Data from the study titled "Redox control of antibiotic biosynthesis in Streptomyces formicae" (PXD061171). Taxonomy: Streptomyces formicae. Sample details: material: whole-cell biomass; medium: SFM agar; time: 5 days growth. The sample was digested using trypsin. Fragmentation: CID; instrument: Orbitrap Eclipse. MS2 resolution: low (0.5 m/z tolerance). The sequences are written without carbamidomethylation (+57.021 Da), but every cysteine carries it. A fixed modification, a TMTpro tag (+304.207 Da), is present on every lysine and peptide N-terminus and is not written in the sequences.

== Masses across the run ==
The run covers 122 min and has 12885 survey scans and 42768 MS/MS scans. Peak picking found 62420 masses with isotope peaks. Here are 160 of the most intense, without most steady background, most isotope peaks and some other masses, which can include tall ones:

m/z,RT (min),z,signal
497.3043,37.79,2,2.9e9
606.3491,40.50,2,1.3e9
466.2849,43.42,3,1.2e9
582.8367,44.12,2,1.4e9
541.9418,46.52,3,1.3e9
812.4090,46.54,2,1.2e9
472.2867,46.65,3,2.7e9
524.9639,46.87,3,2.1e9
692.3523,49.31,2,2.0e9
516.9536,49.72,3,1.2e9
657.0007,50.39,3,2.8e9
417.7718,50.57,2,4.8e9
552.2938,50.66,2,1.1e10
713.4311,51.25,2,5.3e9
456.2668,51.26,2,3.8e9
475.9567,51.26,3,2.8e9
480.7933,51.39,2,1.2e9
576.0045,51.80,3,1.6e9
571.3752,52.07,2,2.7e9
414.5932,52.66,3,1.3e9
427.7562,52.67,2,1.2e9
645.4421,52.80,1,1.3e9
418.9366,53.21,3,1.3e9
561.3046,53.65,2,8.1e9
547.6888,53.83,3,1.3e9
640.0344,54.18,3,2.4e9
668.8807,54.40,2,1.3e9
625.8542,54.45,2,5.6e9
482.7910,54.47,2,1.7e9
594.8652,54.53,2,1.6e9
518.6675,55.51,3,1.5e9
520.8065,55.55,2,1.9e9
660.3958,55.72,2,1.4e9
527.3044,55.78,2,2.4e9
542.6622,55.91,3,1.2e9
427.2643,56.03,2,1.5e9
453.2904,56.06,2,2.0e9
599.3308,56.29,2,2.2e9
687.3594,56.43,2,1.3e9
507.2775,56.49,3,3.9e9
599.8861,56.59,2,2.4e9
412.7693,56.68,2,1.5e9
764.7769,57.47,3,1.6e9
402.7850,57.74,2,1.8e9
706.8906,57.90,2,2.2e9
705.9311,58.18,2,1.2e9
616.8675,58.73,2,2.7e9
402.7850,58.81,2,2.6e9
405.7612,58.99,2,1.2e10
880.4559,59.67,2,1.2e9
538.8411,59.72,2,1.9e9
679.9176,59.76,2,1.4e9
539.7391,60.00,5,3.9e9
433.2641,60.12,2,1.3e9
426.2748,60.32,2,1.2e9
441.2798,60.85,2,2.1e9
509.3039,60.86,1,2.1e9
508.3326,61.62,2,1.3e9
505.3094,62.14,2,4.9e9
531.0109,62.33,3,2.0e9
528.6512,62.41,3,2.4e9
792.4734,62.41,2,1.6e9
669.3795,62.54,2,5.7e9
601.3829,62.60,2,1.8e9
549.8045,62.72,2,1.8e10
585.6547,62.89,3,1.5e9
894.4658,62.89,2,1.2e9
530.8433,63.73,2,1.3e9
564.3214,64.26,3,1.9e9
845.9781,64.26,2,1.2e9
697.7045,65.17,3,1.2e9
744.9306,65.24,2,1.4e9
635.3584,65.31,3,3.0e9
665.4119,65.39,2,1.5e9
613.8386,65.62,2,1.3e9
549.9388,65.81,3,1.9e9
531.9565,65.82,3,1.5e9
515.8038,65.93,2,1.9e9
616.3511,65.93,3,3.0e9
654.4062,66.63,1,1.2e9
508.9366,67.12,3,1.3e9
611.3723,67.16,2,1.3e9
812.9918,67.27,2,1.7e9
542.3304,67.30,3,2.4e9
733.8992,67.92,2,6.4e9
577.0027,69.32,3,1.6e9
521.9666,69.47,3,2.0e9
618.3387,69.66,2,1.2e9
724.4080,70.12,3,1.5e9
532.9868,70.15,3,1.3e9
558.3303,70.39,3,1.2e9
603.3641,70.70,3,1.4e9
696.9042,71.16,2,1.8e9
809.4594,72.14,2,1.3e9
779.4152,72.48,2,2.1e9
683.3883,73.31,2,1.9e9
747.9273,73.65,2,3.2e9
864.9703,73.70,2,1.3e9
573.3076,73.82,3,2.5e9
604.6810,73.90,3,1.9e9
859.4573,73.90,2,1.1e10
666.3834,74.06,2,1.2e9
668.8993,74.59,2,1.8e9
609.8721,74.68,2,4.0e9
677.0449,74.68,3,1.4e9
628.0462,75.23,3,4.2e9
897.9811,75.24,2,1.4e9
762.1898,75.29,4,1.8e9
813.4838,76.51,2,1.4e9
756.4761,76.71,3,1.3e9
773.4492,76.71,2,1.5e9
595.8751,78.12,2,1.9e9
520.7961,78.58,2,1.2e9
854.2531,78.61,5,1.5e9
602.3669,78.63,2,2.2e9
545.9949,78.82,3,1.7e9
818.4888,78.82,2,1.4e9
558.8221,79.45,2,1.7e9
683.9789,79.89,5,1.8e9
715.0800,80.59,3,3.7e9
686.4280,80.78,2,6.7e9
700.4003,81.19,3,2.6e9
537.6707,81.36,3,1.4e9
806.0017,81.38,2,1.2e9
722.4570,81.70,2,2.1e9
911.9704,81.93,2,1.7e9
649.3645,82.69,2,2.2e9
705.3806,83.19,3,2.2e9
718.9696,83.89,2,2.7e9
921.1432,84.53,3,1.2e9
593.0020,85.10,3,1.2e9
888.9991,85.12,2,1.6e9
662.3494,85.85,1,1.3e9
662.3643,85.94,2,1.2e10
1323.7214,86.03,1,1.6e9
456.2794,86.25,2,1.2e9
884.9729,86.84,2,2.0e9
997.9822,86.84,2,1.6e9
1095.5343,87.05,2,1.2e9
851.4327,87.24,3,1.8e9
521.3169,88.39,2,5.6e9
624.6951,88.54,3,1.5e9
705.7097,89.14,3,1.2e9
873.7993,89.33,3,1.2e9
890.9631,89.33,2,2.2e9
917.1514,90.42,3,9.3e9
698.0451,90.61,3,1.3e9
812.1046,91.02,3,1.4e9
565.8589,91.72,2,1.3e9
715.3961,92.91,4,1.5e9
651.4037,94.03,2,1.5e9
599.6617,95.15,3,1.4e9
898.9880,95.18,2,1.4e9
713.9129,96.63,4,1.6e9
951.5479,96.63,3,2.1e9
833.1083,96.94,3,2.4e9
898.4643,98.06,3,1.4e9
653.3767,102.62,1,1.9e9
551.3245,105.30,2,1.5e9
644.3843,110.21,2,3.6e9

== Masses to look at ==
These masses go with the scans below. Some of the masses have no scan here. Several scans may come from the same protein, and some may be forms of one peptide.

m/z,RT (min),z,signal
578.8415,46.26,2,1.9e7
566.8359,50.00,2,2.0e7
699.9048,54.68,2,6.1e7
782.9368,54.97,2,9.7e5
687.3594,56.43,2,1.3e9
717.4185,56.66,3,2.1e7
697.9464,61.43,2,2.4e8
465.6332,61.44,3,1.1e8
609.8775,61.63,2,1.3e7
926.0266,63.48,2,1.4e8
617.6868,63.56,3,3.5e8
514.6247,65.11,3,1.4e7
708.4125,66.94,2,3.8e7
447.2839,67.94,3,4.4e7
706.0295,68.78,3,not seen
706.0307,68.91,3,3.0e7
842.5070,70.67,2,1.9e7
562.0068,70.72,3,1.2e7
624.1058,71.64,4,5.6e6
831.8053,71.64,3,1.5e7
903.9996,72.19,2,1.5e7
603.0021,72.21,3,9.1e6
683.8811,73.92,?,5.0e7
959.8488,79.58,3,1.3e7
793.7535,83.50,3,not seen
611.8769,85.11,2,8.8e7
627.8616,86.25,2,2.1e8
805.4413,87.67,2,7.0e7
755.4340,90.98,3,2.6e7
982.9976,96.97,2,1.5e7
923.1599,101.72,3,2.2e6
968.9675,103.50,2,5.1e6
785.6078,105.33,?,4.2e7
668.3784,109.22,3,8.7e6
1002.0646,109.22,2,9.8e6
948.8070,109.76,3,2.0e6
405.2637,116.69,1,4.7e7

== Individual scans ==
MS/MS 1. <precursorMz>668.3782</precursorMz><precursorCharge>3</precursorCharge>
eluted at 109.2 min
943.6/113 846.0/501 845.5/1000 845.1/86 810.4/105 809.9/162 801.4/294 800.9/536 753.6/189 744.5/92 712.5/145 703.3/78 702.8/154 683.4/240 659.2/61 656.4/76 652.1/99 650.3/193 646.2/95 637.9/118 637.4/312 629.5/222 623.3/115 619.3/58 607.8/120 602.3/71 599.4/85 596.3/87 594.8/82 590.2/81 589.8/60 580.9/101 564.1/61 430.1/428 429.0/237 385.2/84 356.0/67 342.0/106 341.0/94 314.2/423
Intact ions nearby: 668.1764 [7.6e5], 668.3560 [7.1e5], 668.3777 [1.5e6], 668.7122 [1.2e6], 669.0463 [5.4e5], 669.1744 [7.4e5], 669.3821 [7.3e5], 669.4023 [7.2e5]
Proposed peptides:
- FACPPEATLLTLAPVV, 90%
From: Putative secreted protein (KY5_4328c, A0A291QCW4)
Matched peaks: 314.2 is y3 | 385.2 is y4 | 580.9 is b8-18^2+ | 590.2 is b8^2+ | 599.4 is y6 | 637.4 is b9-18^2+ | 646.2 is b9^2+ | 683.4 is b3 | 702.8 is b10^2+ | 712.5 is y7 | 744.5 is b11-18^2+ | 753.6 is b11^2+ | 800.9 is b12-18^2+ | 809.9 is b12^2+ | 845.5 is b13^2+ | 943.6 is b15^2+

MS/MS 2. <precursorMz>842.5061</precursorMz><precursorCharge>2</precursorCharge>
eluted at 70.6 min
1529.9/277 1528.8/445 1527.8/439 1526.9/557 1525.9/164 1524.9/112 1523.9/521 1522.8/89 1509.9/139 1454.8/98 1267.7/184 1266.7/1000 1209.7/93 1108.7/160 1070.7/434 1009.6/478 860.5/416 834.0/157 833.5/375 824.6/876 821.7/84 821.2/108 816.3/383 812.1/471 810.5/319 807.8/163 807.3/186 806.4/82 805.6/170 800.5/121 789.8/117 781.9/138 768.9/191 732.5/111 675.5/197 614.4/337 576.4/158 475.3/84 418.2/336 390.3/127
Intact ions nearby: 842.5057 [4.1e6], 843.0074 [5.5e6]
Proposed peptides:
- IGTVGQPLPGSVVR, 99%
From: Acyl-CoA synthetase (KY5_2116, A0A291Q6R7)
Matched peaks: 390.3 is a1 | 418.2 is b1 | 475.3 is b2 | 576.4 is b3 | 614.4 is y6 | 675.5 is b4 | 732.5 is b5 | 824.6 is y8 | 833.5 is precursor-18^2+ | 860.5 is b6 | 1009.6 is y10 | 1070.7 is b8 | 1108.7 is y11 | 1209.7 is y12 | 1266.7 is y13 | 1267.7 is y13 iso1 | 1509.9 is b13

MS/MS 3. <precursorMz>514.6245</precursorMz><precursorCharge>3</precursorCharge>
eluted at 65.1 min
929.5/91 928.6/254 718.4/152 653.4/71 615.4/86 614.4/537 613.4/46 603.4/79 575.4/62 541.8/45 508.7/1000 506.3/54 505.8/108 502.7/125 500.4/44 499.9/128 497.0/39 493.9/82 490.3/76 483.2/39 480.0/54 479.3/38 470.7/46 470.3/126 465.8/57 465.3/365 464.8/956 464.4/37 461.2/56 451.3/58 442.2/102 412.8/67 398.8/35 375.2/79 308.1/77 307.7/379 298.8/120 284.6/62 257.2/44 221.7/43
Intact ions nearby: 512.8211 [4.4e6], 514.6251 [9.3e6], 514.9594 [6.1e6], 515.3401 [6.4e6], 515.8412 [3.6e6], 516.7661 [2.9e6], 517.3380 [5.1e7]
Proposed peptides:
- HATPLDLDLSR, 99%
From: Peptidase (KY5_7578c, A0A291QM55)
Matched peaks: 221.7 is b1^2+ | 257.2 is b2^2+ | 298.8 is b3-18^2+ | 307.7 is b3^2+ | 375.2 is y3 | 412.8 is b5^2+ | 442.2 is b1 | 464.8 is y8^2+ | 470.3 is b6^2+ | 490.3 is y4 | 506.3 is y9-18^2+ | 508.7 is precursor-18^3+ | 541.8 is y10-18^2+ | 575.4 is b8-18^2+ | 603.4 is y5 | 614.4 is b3 | 615.4 is b3 iso1 | 718.4 is y6 | 928.6 is y8 | 929.5 is y8 iso1

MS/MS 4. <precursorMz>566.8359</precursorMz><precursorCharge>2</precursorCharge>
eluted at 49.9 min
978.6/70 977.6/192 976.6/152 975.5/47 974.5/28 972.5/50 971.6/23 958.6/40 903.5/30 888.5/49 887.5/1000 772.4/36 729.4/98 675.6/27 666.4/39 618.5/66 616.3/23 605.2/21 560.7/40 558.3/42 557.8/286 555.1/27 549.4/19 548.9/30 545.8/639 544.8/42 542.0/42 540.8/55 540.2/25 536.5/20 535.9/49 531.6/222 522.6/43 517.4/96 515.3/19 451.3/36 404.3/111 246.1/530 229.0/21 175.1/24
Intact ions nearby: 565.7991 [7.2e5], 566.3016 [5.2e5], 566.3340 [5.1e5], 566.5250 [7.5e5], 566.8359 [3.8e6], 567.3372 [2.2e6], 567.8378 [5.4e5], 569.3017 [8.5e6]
Proposed peptides:
- VITGPDAR, 99%
From: Amidase (KY5_2970, A0A291Q8V3)
Matched peaks: 175.1 is y1 | 246.1 is y2 | 404.3 is b1 | 515.3 is y5 | 517.4 is b2 | 557.8 is precursor-18^2+ | 616.3 is y6 | 618.5 is b3 | 675.6 is b4 | 729.4 is y7 | 772.4 is b5 | 887.5 is b6 | 888.5 is b6 iso1 | 958.6 is b7

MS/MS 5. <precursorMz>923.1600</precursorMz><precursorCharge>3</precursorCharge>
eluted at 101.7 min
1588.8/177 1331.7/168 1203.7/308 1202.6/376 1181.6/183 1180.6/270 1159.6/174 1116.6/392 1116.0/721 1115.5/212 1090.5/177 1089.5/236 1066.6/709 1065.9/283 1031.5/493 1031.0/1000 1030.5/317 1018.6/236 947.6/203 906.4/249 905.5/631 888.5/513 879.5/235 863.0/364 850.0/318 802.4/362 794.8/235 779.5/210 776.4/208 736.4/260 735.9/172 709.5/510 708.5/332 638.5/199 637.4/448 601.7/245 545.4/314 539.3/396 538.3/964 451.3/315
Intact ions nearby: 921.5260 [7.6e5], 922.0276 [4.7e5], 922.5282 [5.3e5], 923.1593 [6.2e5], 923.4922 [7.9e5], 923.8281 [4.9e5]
Proposed peptides:
- DDADLLAAIQSAVDDGNAAVSK, 99%
From: Acyl-CoA synthetase (KY5_2116, A0A291Q6R7)
Matched peaks: 451.3 is y1 | 538.3 is y2 | 539.3 is y2 iso1 | 545.4 is b8^2+ | 637.4 is y3 | 638.5 is y3 iso1 | 708.5 is y4 | 709.5 is b11^2+ | 735.9 is b12-18^2+ | 779.5 is y5 | 794.8 is b13^2+ | 947.6 is b6 | 1018.6 is b7 | 1031.0 is b18^2+ | 1065.9 is b19^2+ | 1089.5 is b8 | 1090.5 is b8 iso1 | 1116.0 is b20^2+ | 1159.6 is b21^2+ | 1180.6 is y9 | 1181.6 is y9 iso1 | 1202.6 is b9 | 1203.7 is b9 iso1

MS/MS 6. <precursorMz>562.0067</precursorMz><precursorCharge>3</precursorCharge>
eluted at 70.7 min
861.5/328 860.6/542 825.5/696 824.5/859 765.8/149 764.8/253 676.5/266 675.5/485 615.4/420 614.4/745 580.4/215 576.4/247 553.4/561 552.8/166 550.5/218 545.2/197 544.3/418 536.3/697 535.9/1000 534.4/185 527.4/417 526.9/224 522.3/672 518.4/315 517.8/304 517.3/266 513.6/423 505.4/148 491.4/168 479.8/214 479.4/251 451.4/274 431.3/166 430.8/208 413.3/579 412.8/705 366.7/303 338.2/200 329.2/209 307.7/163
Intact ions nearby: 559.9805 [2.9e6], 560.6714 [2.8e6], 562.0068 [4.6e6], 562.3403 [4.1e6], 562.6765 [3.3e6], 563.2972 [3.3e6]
Same neutral mass as scan 2, at another charge and at about the same time. The peaks in common include scan 2's b3, b4, b6, y6 and y8.
Proposed peptides:
- IGTVGQPLPGSVVR, 90%
From: Acyl-CoA synthetase (KY5_2116, A0A291Q6R7)
Matched peaks: 307.7 is y6^2+ | 412.8 is y8^2+ | 479.4 is b7^2+ | 505.4 is y10^2+ | 517.3 is y5 | 526.9 is b8-18^2+ | 535.9 is b8^2+ | 576.4 is b3 | 614.4 is y6 | 675.5 is b4 | 676.5 is b4 iso1 | 824.5 is y8 | 860.6 is b6 | 861.5 is b6 iso1

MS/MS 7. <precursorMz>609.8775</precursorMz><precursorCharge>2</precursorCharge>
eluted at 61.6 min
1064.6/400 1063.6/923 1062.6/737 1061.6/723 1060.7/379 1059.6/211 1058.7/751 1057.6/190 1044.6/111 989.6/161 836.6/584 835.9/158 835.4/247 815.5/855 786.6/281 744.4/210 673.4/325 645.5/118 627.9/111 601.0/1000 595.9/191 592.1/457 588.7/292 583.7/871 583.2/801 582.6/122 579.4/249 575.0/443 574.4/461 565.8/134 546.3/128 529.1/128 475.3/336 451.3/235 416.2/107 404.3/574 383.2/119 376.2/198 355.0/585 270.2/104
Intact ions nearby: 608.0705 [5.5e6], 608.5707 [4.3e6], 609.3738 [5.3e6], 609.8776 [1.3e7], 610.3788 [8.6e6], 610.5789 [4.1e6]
Proposed peptides:
- VAVVIGSNR, 99%
From: Reductase (KY5_2536c, A0A291Q7Z5)
Matched peaks: 376.2 is y3 or a1 | 404.3 is b1 | 416.2 is y4-17 | 475.3 is b2 | 546.3 is y5 | 574.4 is b3 | 601.0 is precursor-18^2+ | 645.5 is y6 or a4 | 673.4 is b4 | 744.4 is y7 | 786.6 is b5 | 815.5 is y8 | 1044.6 is b8

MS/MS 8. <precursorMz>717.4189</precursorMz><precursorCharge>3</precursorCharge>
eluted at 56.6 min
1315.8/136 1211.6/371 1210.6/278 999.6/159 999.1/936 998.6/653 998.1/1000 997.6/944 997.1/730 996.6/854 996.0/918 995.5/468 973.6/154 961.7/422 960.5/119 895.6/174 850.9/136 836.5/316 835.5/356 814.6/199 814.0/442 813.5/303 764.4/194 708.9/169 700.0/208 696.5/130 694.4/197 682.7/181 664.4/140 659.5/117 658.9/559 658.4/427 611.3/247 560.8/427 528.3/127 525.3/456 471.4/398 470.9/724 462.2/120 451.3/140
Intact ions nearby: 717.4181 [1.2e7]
Proposed peptides:
- GYPAAAPYDGKK, 99%
From: Peptidase (KY5_7578c, A0A291QM55)
Matched peaks: 451.3 is y1 | 470.9 is y3^2+ | 525.3 is b2 | 528.3 is y4^2+ | 658.4 is y6^2+ | 694.4 is y7^2+ | 764.4 is b5 | 813.5 is y10^2+ | 835.5 is b6 | 850.9 is b11^2+ | 1210.6 is b9 | 1315.8 is y6

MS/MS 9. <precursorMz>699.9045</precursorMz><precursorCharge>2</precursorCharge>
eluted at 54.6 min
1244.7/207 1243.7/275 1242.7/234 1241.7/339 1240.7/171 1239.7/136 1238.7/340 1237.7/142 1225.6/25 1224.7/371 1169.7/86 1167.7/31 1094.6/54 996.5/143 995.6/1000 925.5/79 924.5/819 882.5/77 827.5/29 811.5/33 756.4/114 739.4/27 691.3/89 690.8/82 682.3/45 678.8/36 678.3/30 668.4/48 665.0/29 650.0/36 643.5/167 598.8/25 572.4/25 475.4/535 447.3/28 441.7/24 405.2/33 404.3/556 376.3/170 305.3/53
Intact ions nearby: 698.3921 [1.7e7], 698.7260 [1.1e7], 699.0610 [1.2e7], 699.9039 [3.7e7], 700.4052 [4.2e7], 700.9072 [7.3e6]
Proposed peptides:
- VAPAPAALNDR, 99%
From: Malate synthase (KY5_6603c, A0A291QIT9)
Matched peaks: 376.3 is a1 | 404.3 is b1 or y3 | 447.3 is a2 | 475.4 is b2 | 572.4 is b3 | 643.5 is b4 | 690.8 is precursor-18^2+ | 739.4 is y7-17 | 756.4 is y7 | 811.5 is b6 | 827.5 is y8 | 882.5 is b7 | 924.5 is y9 | 925.5 is y9 iso1 | 995.6 is y10 | 996.5 is y10 iso1 | 1224.7 is b10 | 1225.6 is b10 iso1

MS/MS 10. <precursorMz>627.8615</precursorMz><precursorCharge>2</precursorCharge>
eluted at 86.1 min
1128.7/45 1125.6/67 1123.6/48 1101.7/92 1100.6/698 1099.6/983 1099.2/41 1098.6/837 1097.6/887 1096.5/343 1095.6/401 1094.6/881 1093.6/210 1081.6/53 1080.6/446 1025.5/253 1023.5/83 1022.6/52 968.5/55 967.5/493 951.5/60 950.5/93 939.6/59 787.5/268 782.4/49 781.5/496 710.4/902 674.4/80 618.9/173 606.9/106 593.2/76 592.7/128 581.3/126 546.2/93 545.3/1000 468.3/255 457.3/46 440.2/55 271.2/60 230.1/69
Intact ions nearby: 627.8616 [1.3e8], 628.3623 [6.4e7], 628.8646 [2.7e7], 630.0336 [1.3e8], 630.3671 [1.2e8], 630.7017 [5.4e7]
Proposed peptides:
- YIEAWLR, 99%
From: Malate synthase (KY5_6603c, A0A291QIT9)
Matched peaks: 271.2 is y2-17 | 440.2 is a1 | 457.3 is y3-17 | 468.3 is b1 | 545.3 is y4 | 546.2 is y4 iso1 | 581.3 is b2 | 618.9 is precursor-18^2+ | 674.4 is y5 | 710.4 is b3 | 781.5 is b4 | 782.4 is b4 iso1 | 787.5 is y6 | 939.6 is a5 | 950.5 is b5-17 | 951.5 is b5-17 iso1 | 967.5 is b5 | 968.5 is b5 iso1 | 1080.6 is b6 | 1081.6 is b6 iso1

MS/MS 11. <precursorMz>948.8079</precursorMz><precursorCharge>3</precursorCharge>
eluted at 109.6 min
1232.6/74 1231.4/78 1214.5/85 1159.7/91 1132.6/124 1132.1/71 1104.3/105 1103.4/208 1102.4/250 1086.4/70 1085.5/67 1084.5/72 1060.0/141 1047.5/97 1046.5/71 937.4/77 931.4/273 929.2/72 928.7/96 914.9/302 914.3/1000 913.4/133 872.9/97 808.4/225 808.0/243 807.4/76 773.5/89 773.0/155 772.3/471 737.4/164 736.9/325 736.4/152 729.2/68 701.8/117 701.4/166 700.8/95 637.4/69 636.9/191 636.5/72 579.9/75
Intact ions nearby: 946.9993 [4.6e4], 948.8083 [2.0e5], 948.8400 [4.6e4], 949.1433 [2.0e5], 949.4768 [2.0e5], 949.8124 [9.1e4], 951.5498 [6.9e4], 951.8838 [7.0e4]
Proposed peptides:
- AVWIGDVLIEAAAEGTDTYEM[+15.9949]NR, 60%
From: Iron-sulfur cluster assembly protein SufD (KY5_1845c, A0A291Q5V2), if the peptide is right
Matched peaks: 736.9 is b11^2+ | 772.3 is b12^2+ | 808.0 is b13^2+ | 928.7 is b6-18 | 1084.5 is y9-18 | 1102.4 is y9 | 1103.4 is y9 iso1 | 1214.5 is y10-17 | 1231.4 is y10 | 1232.6 is y10 iso1

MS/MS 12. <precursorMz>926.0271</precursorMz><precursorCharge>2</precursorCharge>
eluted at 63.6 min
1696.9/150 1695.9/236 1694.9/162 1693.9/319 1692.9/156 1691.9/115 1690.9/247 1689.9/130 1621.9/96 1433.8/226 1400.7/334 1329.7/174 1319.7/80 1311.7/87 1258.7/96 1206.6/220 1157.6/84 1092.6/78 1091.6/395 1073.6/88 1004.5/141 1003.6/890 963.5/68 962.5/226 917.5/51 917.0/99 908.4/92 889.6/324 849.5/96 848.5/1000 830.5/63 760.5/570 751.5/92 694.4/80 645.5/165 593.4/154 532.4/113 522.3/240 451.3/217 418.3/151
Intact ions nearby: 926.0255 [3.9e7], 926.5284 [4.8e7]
Proposed peptides:
- LNIDENPGTAAK, 99%
From: Thioredoxin (KY5_4054, A0A291QBS1)
Matched peaks: 418.3 is b1 | 451.3 is y1 | 522.3 is y2 | 532.4 is b2 | 593.4 is y3 | 645.5 is b3 | 694.4 is y4 | 751.5 is y5 | 760.5 is b4 | 830.5 is y6-18 | 848.5 is y6 | 849.5 is y6 iso1 | 889.6 is b5 | 917.0 is precursor-18^2+ | 962.5 is y7 | 963.5 is y7 iso1 | 1003.6 is b6 | 1004.5 is b6 iso1 | 1073.6 is y8-18 | 1091.6 is y8 | 1092.6 is y8 iso1 | 1157.6 is b8 | 1206.6 is y9 | 1258.7 is b9 | 1311.7 is b10-18 | 1319.7 is y10 | 1329.7 is b10 | 1400.7 is b11 | 1433.8 is y11

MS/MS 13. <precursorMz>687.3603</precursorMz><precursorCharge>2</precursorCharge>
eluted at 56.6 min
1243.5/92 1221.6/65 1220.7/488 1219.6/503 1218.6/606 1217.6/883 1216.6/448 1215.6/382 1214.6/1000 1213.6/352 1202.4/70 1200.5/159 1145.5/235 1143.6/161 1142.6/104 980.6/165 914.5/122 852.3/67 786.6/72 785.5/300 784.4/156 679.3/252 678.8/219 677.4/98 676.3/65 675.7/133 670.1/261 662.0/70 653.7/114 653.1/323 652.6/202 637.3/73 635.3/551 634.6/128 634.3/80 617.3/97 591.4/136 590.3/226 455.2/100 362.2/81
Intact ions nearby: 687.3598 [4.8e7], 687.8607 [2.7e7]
Proposed peptides:
- GVEFNGAYGR, 60%
From: Peptidase (KY5_7578c, A0A291QM55), if the peptide is right
Matched peaks: 362.2 is b1 | 590.3 is b3 | 637.3 is y6 | 784.4 is y7 | 1142.6 is b8

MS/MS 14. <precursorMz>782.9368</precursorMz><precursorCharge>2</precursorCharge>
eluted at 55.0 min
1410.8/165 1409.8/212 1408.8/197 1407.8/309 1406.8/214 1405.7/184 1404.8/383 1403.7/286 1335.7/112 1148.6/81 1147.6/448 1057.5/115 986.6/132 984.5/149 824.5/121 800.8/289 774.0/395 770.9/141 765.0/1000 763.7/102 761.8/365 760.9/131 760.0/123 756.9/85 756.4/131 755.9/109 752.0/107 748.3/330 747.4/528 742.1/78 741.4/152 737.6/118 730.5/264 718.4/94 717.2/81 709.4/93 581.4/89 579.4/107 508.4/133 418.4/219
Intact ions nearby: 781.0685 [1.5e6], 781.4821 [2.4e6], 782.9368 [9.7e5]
Proposed peptides:
- IYCSGTAGK, 99%
From: Peptidase (KY5_7578c, A0A291QM55)
Matched peaks: 418.4 is b1 | 508.4 is y2 | 579.4 is y3 | 581.4 is b2 | 737.6 is y5 | 741.4 is b3 | 774.0 is precursor-18^2+ | 824.5 is y6 | 984.5 is y7 | 986.6 is b6 | 1057.5 is b7 | 1147.6 is y8 | 1148.6 is y8 iso1

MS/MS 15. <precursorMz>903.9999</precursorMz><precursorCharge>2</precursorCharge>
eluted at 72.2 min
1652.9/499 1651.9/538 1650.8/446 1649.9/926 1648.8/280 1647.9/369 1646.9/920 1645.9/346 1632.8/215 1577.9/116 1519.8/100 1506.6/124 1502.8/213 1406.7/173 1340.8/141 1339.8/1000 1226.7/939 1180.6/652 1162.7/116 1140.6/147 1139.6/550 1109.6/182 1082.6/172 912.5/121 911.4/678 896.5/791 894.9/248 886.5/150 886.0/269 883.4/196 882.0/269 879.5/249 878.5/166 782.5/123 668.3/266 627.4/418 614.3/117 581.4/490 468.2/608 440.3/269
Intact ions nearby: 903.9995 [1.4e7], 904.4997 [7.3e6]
Proposed peptides:
- YLSGGEPTAPEIIR, 99%
From: GCN5-related N-acetyltransferase (KY5_0219, A0A291Q154)
Matched peaks: 440.3 is a1 | 468.2 is b1 | 581.4 is b2 | 614.3 is y12^2+ | 627.4 is y5 | 668.3 is b3 | 782.5 is b5 | 878.5 is y8-18 | 879.5 is y8-17 | 883.4 is a6 | 894.9 is precursor-18^2+ | 896.5 is y8 | 911.4 is b6 | 912.5 is b6 iso1 | 1082.6 is y10 | 1109.6 is b8 | 1139.6 is y11 | 1140.6 is y11 iso1 | 1162.7 is b9-18 | 1180.6 is b9 | 1226.7 is y12 | 1339.8 is y13 | 1340.8 is y13 iso1 | 1406.7 is b11 | 1502.8 is b12-17 | 1519.8 is b12 | 1632.8 is b13

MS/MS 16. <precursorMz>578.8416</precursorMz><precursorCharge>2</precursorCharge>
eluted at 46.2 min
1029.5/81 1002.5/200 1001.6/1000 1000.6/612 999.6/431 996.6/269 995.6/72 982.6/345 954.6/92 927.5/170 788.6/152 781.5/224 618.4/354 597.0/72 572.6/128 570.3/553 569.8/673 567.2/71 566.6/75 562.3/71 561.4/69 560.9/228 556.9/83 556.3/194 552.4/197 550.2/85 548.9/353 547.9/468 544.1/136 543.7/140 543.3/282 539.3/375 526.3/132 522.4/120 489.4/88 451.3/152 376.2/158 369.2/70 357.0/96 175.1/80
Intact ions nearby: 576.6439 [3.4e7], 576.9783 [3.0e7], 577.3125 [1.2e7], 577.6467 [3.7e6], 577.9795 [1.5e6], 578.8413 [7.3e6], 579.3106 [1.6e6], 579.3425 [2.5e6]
Proposed peptides:
- ALEAVGHR, 95%
From: Inosose isomerase (KY5_6930, A0A291QK47)
Matched peaks: 175.1 is y1 | 369.2 is y3 | 376.2 is b1 | 451.3 is y4-17 | 489.4 is b2 | 522.4 is y5-17 | 539.3 is y5 | 569.8 is precursor-18^2+ | 618.4 is b3 | 781.5 is y7 | 788.6 is b5 | 954.6 is a7 | 982.6 is b7

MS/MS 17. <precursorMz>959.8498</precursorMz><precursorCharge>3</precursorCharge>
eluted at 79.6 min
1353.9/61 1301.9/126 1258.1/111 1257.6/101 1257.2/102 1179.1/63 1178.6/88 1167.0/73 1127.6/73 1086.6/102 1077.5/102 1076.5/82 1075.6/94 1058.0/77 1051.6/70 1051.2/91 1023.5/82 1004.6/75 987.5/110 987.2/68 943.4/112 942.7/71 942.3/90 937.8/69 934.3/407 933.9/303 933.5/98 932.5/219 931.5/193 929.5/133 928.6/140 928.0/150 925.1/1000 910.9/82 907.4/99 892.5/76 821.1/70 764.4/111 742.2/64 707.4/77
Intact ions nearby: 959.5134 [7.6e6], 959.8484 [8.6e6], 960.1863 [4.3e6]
Proposed peptides:
- AEAQNIPVGSTTAGSIAVAAESTVATR selected as M+1, 60%
From: Iron-sulfur cluster assembly protein SufD (KY5_1845c, A0A291Q5V2), if the peptide is right
Matched peaks: 892.5 is b16-18^2+ | 925.1 is y20^2+ | 928.0 is b17-18^2+ | 931.5 is b6 | 987.5 is y10-17 | 1004.6 is y10 | 1075.6 is y11 | 1127.6 is b8

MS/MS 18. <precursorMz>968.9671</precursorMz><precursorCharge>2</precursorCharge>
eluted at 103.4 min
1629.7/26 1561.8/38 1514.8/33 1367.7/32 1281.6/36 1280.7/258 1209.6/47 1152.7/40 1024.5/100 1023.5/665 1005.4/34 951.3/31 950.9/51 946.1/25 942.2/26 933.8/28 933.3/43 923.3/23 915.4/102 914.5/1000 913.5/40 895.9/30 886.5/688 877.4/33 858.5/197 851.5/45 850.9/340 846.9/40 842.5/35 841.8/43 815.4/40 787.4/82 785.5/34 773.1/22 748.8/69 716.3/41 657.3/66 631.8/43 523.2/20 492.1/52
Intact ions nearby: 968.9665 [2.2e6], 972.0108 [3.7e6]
Proposed peptides:
- AFDFEPPTASFDAAF, 99%
From: Inosose isomerase (KY5_6930, A0A291QK47)
Matched peaks: 523.2 is b2 | 657.3 is y6 | 785.5 is b4 | 886.5 is a5 | 914.5 is b5 | 915.4 is b5 iso1 | 1005.4 is y10-18 | 1023.5 is y10 | 1024.5 is y10 iso1 | 1152.7 is y11 | 1209.6 is b8 | 1280.7 is b9 | 1367.7 is b10 | 1514.8 is b11 | 1561.8 is y14 | 1629.7 is b12

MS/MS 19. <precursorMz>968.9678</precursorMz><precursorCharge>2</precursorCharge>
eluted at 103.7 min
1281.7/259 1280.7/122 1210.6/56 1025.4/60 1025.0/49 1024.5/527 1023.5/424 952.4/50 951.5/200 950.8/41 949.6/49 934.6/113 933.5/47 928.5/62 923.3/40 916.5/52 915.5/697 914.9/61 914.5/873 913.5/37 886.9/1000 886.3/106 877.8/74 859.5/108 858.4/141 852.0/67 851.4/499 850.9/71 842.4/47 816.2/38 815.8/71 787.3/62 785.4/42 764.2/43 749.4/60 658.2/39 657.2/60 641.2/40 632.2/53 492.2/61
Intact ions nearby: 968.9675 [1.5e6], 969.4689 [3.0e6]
The same precursor as scan 18 and at about the same time. Shared peaks include that scan's b4, b5, b9, y6 and y10.
Proposed peptides:
- AFDFEPPTASFDAAF, 60%
From: Inosose isomerase (KY5_6930, A0A291QK47), if the peptide is right
Matched peaks: 657.2 is y6 | 785.4 is b4 | 886.3 is a5 | 914.5 is b5 | 1023.5 is y10 | 1280.7 is b9 | 1281.7 is y12-18

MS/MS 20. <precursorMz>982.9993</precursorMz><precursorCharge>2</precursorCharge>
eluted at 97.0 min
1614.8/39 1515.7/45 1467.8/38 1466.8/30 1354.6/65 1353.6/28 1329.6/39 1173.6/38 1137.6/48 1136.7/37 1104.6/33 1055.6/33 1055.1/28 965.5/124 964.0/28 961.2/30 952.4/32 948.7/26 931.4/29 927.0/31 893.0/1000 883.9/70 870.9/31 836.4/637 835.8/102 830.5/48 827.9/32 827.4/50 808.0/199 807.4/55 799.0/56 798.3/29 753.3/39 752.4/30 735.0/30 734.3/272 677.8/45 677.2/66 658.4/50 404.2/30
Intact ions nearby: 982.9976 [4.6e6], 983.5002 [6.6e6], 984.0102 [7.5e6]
Proposed peptides:
- VNYAGTGGEAELFGLY, 85%
From: Iron-sulfur cluster assembly protein SufD (KY5_1845c, A0A291Q5V2)
Matched peaks: 404.2 is b1 | 734.3 is b4-18 | 752.4 is b4 | 1055.6 is y10 | 1136.7 is b9-17 | 1353.6 is b11 | 1466.8 is b12

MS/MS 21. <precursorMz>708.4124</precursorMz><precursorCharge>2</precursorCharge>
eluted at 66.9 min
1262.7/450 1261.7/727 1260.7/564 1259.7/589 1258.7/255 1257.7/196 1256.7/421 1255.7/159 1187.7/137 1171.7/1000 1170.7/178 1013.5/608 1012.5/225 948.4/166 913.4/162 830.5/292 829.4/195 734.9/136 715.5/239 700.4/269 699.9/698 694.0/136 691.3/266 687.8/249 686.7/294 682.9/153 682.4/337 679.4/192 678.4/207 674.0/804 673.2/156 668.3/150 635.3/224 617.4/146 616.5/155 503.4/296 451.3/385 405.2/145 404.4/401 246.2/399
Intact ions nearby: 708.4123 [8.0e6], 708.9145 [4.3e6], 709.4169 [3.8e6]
Proposed peptides:
- VVLVNPEDAR, 85%
From: Formate dehydrogenase oxidoreductase protein (KY5_1960, A0A291Q608)
Matched peaks: 246.2 is y2 | 404.4 is b1 | 405.2 is b1 iso1 | 503.4 is b2 | 616.5 is b3 | 699.9 is precursor-18^2+ | 700.4 is precursor-17^2+ | 715.5 is b4 | 829.4 is b5 | 913.4 is y8 | 1012.5 is y9 | 1170.7 is b8

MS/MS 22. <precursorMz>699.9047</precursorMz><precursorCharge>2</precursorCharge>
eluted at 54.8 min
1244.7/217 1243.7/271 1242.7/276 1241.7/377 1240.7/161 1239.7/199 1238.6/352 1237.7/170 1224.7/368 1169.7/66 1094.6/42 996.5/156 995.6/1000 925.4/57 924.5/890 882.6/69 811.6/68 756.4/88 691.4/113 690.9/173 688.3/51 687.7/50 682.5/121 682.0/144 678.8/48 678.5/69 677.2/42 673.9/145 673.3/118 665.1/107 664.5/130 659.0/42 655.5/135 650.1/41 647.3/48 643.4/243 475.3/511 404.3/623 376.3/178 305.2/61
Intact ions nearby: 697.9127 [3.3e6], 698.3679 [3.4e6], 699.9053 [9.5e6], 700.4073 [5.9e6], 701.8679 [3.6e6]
Same precursor as scan 9 and at about the same time. Shared peaks include scan 9's b2, b4, b6, b7, b10, y7, y9 and y10.
Proposed peptides:
- VAPAPAALNDR, 99%
From: Malate synthase (KY5_6603c, A0A291QIT9)
Matched peaks: 376.3 is a1 | 404.3 is b1 or y3 | 475.3 is b2 | 643.4 is b4 | 690.9 is precursor-18^2+ | 756.4 is y7 | 811.6 is b6 | 882.6 is b7 | 924.5 is y9 | 925.4 is y9 iso1 | 995.6 is y10 | 996.5 is y10 iso1 | 1224.7 is b10

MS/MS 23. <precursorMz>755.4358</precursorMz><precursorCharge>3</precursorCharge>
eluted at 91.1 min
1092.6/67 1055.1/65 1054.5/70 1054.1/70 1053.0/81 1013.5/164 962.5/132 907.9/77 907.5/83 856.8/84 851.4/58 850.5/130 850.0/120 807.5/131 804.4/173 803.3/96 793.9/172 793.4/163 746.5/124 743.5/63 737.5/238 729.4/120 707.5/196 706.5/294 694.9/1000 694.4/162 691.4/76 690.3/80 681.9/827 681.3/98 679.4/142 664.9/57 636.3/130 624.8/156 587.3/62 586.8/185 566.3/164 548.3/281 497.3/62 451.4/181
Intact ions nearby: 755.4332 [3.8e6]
Proposed peptides:
- DRLPSLADVWQIDK, 90%
From: Acyl-CoA synthetase (KY5_2116, A0A291Q6R7)
Matched peaks: 451.4 is y1 | 497.3 is y5^2+ | 548.3 is a2 or y2-18 | 566.3 is y2 | 586.8 is b8^2+ | 636.3 is b9^2+ | 679.4 is y3 | 729.4 is b10^2+ | 793.9 is b11^2+ | 807.5 is y4 | 850.0 is b12^2+ | 907.5 is b13^2+ | 1092.6 is y6

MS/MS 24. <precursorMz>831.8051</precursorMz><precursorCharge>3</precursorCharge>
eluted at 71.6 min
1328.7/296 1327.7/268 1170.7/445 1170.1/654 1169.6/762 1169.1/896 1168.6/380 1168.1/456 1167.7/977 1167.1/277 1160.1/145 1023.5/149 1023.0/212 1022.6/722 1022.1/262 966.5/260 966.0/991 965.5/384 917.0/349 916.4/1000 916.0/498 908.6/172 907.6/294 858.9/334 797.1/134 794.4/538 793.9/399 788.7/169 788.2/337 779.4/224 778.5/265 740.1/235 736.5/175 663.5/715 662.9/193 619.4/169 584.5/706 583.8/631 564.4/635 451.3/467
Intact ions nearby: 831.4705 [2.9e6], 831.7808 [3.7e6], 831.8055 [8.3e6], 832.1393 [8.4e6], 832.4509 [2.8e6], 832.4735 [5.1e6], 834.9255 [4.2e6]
Proposed peptides:
- KNVTDASFDEDVLK, 99%
From: Thioredoxin (KY5_4054, A0A291QBS1)
Matched peaks: 451.3 is y1 | 564.4 is y2 | 583.8 is b5^2+ | 619.4 is b6^2+ | 662.9 is b7^2+ | 663.5 is y3 | 736.5 is b8^2+ | 778.5 is y4 | 794.4 is b9^2+ | 858.9 is b10^2+ | 907.6 is y5 | 908.6 is y5 iso1 | 916.4 is b11^2+ | 966.0 is b12^2+ | 1022.1 is b13^2+ | 1022.6 is y6 | 1169.6 is y7 | 1327.7 is y9

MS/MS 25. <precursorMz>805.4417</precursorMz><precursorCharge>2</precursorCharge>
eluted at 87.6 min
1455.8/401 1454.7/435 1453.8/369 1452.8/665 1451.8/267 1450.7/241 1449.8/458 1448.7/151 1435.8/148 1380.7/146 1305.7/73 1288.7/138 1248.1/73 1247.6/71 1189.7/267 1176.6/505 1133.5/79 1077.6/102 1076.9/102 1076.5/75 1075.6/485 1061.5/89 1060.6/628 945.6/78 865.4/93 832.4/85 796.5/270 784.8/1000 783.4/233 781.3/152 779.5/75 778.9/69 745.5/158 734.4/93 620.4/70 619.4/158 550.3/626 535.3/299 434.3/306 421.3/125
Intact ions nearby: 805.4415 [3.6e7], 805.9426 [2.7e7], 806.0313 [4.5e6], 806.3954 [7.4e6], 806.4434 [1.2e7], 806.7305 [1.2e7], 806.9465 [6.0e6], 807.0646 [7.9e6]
Proposed peptides:
- ETPLSLDEVFR, 99%
From: Molybdopterin synthase catalytic subunit 1 (KY5_5322, A0A291QEW2)
Matched peaks: 421.3 is y3 | 434.3 is b1 | 535.3 is b2 | 550.3 is y4 | 745.5 is b4 | 796.5 is precursor-18^2+ | 832.4 is b5 | 865.4 is y7 | 945.6 is b6 | 1060.6 is b7 | 1061.5 is b7 iso1 | 1075.6 is y9 | 1076.5 is y9 iso1 | 1176.6 is y10 | 1189.7 is b8 | 1288.7 is b9 | 1435.8 is b10

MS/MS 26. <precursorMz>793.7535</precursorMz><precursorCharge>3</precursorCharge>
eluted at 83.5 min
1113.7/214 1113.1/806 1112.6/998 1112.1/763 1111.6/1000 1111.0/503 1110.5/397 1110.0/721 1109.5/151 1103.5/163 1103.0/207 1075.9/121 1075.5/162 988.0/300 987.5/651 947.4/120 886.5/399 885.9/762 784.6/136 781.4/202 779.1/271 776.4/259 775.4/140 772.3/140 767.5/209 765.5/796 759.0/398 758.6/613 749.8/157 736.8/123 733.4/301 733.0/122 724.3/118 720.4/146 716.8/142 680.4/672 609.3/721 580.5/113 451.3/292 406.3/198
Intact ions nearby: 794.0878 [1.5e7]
Proposed peptides:
- TPWEEFEKDYATVR, 90%
From: Formate dehydrogenase oxidoreductase protein (KY5_1960, A0A291Q608)
Matched peaks: 406.3 is b1 | 609.3 is y5 | 716.8 is y9^2+ | 724.3 is y6 | 781.4 is y10^2+ | 885.9 is b9^2+ | 947.4 is b5 | 987.5 is y13^2+ | 1103.0 is b13^2+

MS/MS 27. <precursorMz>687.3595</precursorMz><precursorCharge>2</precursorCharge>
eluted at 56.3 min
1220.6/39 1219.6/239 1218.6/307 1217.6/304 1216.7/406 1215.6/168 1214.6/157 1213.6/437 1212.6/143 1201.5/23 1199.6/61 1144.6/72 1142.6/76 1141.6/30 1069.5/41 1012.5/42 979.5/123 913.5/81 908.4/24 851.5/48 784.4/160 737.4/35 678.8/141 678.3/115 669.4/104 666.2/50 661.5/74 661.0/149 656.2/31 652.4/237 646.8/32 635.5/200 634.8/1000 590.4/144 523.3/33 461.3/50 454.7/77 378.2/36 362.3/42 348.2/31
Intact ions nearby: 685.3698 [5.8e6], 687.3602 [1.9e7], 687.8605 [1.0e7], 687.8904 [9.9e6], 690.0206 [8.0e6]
Proposed peptides:
- GVEFNGAYGR, 99%
From: Peptidase (KY5_7578c, A0A291QM55)
Matched peaks: 362.3 is b1 | 378.2 is y3-17 | 461.3 is b2 | 523.3 is y5 | 590.4 is b3 | 678.3 is precursor-18^2+ | 737.4 is b4 | 784.4 is y7 | 851.5 is b5 | 908.4 is b6 | 913.5 is y8 | 979.5 is b7 | 1012.5 is y9 | 1142.6 is b8 | 1199.6 is b9

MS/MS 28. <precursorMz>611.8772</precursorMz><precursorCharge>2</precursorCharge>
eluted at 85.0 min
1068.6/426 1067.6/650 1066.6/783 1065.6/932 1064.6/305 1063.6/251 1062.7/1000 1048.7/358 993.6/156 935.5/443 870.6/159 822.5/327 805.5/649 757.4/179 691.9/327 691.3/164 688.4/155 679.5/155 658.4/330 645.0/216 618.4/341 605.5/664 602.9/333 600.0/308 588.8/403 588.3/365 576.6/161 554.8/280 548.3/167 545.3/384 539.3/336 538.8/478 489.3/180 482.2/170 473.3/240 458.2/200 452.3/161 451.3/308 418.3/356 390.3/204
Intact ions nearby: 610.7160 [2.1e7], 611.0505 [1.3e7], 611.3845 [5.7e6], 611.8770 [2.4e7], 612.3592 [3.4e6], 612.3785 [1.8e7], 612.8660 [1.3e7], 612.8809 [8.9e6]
Proposed peptides:
- IAEGFLLR, 99%
From: Uncharacterized protein (KY5_4970, A0A291QEJ6)
Matched peaks: 390.3 is a1 | 418.3 is b1 | 489.3 is b2 | 548.3 is y4 | 602.9 is precursor-18^2+ | 605.5 is y5 | 618.4 is b3 | 805.5 is y7 | 822.5 is b5 | 935.5 is b6 | 1048.7 is b7

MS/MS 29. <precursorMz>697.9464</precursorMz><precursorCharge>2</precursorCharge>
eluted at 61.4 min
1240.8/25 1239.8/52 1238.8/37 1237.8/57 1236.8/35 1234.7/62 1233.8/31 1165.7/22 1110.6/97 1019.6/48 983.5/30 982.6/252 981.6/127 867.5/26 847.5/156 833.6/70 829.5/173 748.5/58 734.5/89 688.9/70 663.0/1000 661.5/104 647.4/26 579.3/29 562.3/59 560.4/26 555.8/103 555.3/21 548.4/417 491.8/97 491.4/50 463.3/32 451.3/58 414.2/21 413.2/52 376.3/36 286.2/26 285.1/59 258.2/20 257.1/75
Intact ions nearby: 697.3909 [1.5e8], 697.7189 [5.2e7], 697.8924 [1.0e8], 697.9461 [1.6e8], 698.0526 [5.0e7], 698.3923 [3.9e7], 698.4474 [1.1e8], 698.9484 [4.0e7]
Proposed peptides:
- ASVVSVPK, 99%
From: Iron-sulfur cluster assembly protein SufD (KY5_1845c, A0A291Q5V2)
Matched peaks: 376.3 is b1 | 451.3 is y1 | 463.3 is b2 | 548.4 is y2 | 562.3 is b3 | 647.4 is y3 | 661.5 is b4 | 734.5 is y4 | 748.5 is b5 | 829.5 is b6-18 | 833.6 is y5 | 847.5 is b6 | 1019.6 is y7

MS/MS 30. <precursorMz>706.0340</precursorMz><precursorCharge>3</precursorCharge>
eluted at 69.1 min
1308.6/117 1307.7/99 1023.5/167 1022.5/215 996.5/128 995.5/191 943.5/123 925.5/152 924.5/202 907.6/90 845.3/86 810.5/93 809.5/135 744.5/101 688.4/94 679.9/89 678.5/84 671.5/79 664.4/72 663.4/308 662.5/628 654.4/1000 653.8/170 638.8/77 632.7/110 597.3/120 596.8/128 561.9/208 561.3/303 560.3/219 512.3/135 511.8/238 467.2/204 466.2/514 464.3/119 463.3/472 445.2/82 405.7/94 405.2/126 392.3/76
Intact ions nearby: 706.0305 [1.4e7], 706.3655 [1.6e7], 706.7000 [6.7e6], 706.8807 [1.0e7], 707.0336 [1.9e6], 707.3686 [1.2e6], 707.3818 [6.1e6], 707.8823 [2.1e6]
Proposed peptides:
- SAPPSYDVADFPVPHGR, 99%
From: Iron-sulfur cluster assembly protein SufD (KY5_1845c, A0A291Q5V2)
Matched peaks: 392.3 is b1 | 405.2 is y7^2+ | 463.3 is b2 | 464.3 is b2 iso1 | 466.2 is y4 | 467.2 is y4 iso1 | 511.8 is b7^2+ | 560.3 is b3 | 561.3 is b8^2+ | 654.4 is b10^2+ | 662.5 is y6 | 663.4 is y6 iso1 | 744.5 is b5 | 809.5 is y7 | 907.6 is b6 | 924.5 is y8 | 925.5 is y8 iso1 | 995.5 is y9 | 996.5 is y9 iso1 | 1022.5 is b7 | 1023.5 is b7 iso1 | 1307.7 is b10

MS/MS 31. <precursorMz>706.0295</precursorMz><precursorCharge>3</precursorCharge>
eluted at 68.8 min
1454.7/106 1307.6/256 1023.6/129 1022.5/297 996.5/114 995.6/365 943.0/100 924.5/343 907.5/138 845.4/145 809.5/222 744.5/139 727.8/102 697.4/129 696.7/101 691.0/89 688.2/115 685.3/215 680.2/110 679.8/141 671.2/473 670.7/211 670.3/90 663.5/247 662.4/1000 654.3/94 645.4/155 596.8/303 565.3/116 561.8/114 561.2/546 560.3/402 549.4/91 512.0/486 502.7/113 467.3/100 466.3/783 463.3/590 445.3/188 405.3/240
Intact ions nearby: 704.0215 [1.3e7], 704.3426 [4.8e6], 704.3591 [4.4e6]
The same precursor as scan 30 and at about the same time. Recurring here: that scan's b10, b10^2+, y4, y6, y7, y7^2+, y8 and y9.
Proposed peptides:
- SAPPSYDVADFPVPHGR, 99%
From: Iron-sulfur cluster assembly protein SufD (KY5_1845c, A0A291Q5V2)
Matched peaks: 405.3 is y7^2+ | 445.3 is b2-18 | 463.3 is b2 | 466.3 is y4 | 467.3 is y4 iso1 | 512.0 is b7^2+ | 560.3 is b3 | 561.2 is b8^2+ | 565.3 is y5 | 596.8 is b9^2+ | 645.4 is y6-17 or b10-18^2+ | 654.3 is b10^2+ | 662.4 is y6 | 663.5 is y6 iso1 | 727.8 is b11^2+ | 744.5 is b5 | 809.5 is y7 | 907.5 is b6 | 924.5 is y8 | 943.0 is b15^2+ | 995.6 is y9 | 996.5 is y9 iso1 | 1022.5 is b7 | 1023.6 is b7 iso1 | 1307.6 is b10 | 1454.7 is b11

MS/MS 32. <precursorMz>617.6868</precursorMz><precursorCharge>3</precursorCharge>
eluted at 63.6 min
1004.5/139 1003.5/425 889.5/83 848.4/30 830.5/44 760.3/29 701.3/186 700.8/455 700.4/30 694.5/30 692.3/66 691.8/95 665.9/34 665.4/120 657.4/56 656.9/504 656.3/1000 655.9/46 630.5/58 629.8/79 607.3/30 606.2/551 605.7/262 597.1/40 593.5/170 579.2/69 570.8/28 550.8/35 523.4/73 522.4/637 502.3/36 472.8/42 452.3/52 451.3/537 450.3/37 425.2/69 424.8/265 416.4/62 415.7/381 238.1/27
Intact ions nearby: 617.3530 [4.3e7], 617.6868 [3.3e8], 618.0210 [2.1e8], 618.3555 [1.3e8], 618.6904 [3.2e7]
The same neutral mass as scan 12, in a different charge state and at about the same time. The peaks in common include scan 12's b5, b6, y1, y2, y3, y4 and y6.
Proposed peptides:
- LNIDENPGTAAK, 99%
From: Thioredoxin (KY5_4054, A0A291QBS1)
Matched peaks: 415.7 is y6-18^2+ | 424.8 is y6^2+ | 451.3 is y1 | 452.3 is y1 iso1 | 472.8 is y7-18^2+ | 502.3 is b6^2+ | 522.4 is y2 | 523.4 is y2 iso1 | 550.8 is b7^2+ | 579.2 is b8^2+ | 593.5 is y3 | 629.8 is b9^2+ | 656.3 is b10-18^2+ | 665.4 is b10^2+ | 691.8 is b11-18^2+ | 694.5 is y4 | 700.8 is b11^2+ | 830.5 is y6-18 | 848.4 is y6 | 889.5 is b5 | 1003.5 is b6 | 1004.5 is b6 iso1

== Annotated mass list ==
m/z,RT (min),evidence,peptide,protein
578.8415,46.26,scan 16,ALEAVGHR,Inosose isomerase (A0A291QK47)
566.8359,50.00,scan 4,VITGPDAR,Amidase (A0A291Q8V3)
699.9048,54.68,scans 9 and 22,VAPAPAALNDR,Malate synthase (A0A291QIT9)
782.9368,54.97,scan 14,IYCSGTAGK,Peptidase (A0A291QM55)
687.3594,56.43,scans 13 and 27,GVEFNGAYGR,Peptidase (A0A291QM55)
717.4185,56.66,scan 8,GYPAAAPYDGKK,Peptidase (A0A291QM55)
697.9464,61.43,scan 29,ASVVSVPK,Iron-sulfur cluster assembly protein SufD (A0A291Q5V2)
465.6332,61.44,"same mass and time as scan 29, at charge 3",ASVVSVPK,Iron-sulfur cluster assembly protein SufD (A0A291Q5V2)
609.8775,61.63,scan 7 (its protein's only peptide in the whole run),VAVVIGSNR,Reductase (A0A291Q7Z5) (rests on one peptide)
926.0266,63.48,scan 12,LNIDENPGTAAK,Thioredoxin (A0A291QBS1)
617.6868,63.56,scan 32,LNIDENPGTAAK,Thioredoxin (A0A291QBS1)
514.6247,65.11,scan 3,HATPLDLDLSR,Peptidase (A0A291QM55)
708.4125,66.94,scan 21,VVLVNPEDAR,Formate dehydrogenase oxidoreductase protein (A0A291Q608)
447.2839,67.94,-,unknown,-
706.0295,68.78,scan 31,SAPPSYDVADFPVPHGR,Iron-sulfur cluster assembly protein SufD (A0A291Q5V2)
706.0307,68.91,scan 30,SAPPSYDVADFPVPHGR,Iron-sulfur cluster assembly protein SufD (A0A291Q5V2)
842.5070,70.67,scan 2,IGTVGQPLPGSVVR,Acyl-CoA synthetase (A0A291Q6R7)
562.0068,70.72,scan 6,IGTVGQPLPGSVVR,Acyl-CoA synthetase (A0A291Q6R7)
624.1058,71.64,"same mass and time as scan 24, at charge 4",KNVTDASFDEDVLK,Thioredoxin (A0A291QBS1)
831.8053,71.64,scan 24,KNVTDASFDEDVLK,Thioredoxin (A0A291QBS1)
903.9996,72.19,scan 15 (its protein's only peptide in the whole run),YLSGGEPTAPEIIR,GCN5-related N-acetyltransferase (A0A291Q154) (rests on one peptide)
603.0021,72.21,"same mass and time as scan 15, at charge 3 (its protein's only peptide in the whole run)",YLSGGEPTAPEIIR,GCN5-related N-acetyltransferase (A0A291Q154) (rests on one peptide)
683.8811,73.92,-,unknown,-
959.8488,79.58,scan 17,AEAQNIPVGSTTAGSIAVAAESTVATR selected as M+1 (uncertain),"Iron-sulfur cluster assembly protein SufD (A0A291Q5V2), if the peptide is right"
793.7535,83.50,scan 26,TPWEEFEKDYATVR,Formate dehydrogenase oxidoreductase protein (A0A291Q608)
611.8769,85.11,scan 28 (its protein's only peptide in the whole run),IAEGFLLR,Uncharacterized protein (A0A291QEJ6) (rests on one peptide)
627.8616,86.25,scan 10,YIEAWLR,Malate synthase (A0A291QIT9)
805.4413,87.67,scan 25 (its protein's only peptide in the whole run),ETPLSLDEVFR,Molybdopterin synthase catalytic subunit 1 (A0A291QEW2) (rests on one peptide)
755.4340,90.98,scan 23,DRLPSLADVWQIDK,Acyl-CoA synthetase (A0A291Q6R7)
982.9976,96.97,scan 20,VNYAGTGGEAELFGLY,Iron-sulfur cluster assembly protein SufD (A0A291Q5V2)
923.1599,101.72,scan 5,DDADLLAAIQSAVDDGNAAVSK,Acyl-CoA synthetase (A0A291Q6R7)
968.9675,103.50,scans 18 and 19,AFDFEPPTASFDAAF,Inosose isomerase (A0A291QK47)
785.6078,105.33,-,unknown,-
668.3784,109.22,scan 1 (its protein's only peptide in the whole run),FACPPEATLLTLAPVV,Putative secreted protein (A0A291QCW4) (rests on one peptide)
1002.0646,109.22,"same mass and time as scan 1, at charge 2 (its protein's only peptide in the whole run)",FACPPEATLLTLAPVV,Putative secreted protein (A0A291QCW4) (rests on one peptide)
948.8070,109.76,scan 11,AVWIGDVLIEAAAEGTDTYEM[+15.9949]NR (uncertain),"Iron-sulfur cluster assembly protein SufD (A0A291Q5V2), if the peptide is right"
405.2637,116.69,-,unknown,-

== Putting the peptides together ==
- Scans 2, 5, 6 and 23: 3 peptides of Acyl-CoA synthetase (KY5_2116, A0A291Q6R7). These scans cover residues 137-150, 393-406 and 531-552 of its 598 residues.
- Scans 3, 8, 14 and 27: 4 peptides of Peptidase (KY5_7578c, A0A291QM55). These scans cover residues 57-67, 215-224, 230-241 and 243-251 of its 322 residues. Scan 13 may belong here too.
- Scans 9, 10 and 22: 2 peptides of Malate synthase (KY5_6603c, A0A291QIT9). These scans cover residues 80-90 and 434-440 of its 539 residues.
- Scans 12, 24 and 32: 2 peptides of Thioredoxin (KY5_4054, A0A291QBS1). These scans cover residues 6-19 and 59-70 of its 110 residues.
- Scans 16 and 18: 2 peptides of Inosose isomerase (KY5_6930, A0A291QK47). These scans cover residues 195-202 and 316-330 of its 332 residues. Scan 19 may belong here too.
- Scans 20, 29, 30 and 31: 3 peptides of Iron-sulfur cluster assembly protein SufD (KY5_1845c, A0A291Q5V2). These scans cover residues 30-46, 115-122 and 227-242 of its 393 residues. Scans 11 and 17 may belong here too.
- Scans 21 and 26: 2 peptides of Formate dehydrogenase oxidoreductase protein (KY5_1960, A0A291Q608). These scans cover residues 570-583 and 673-682 of its 759 residues.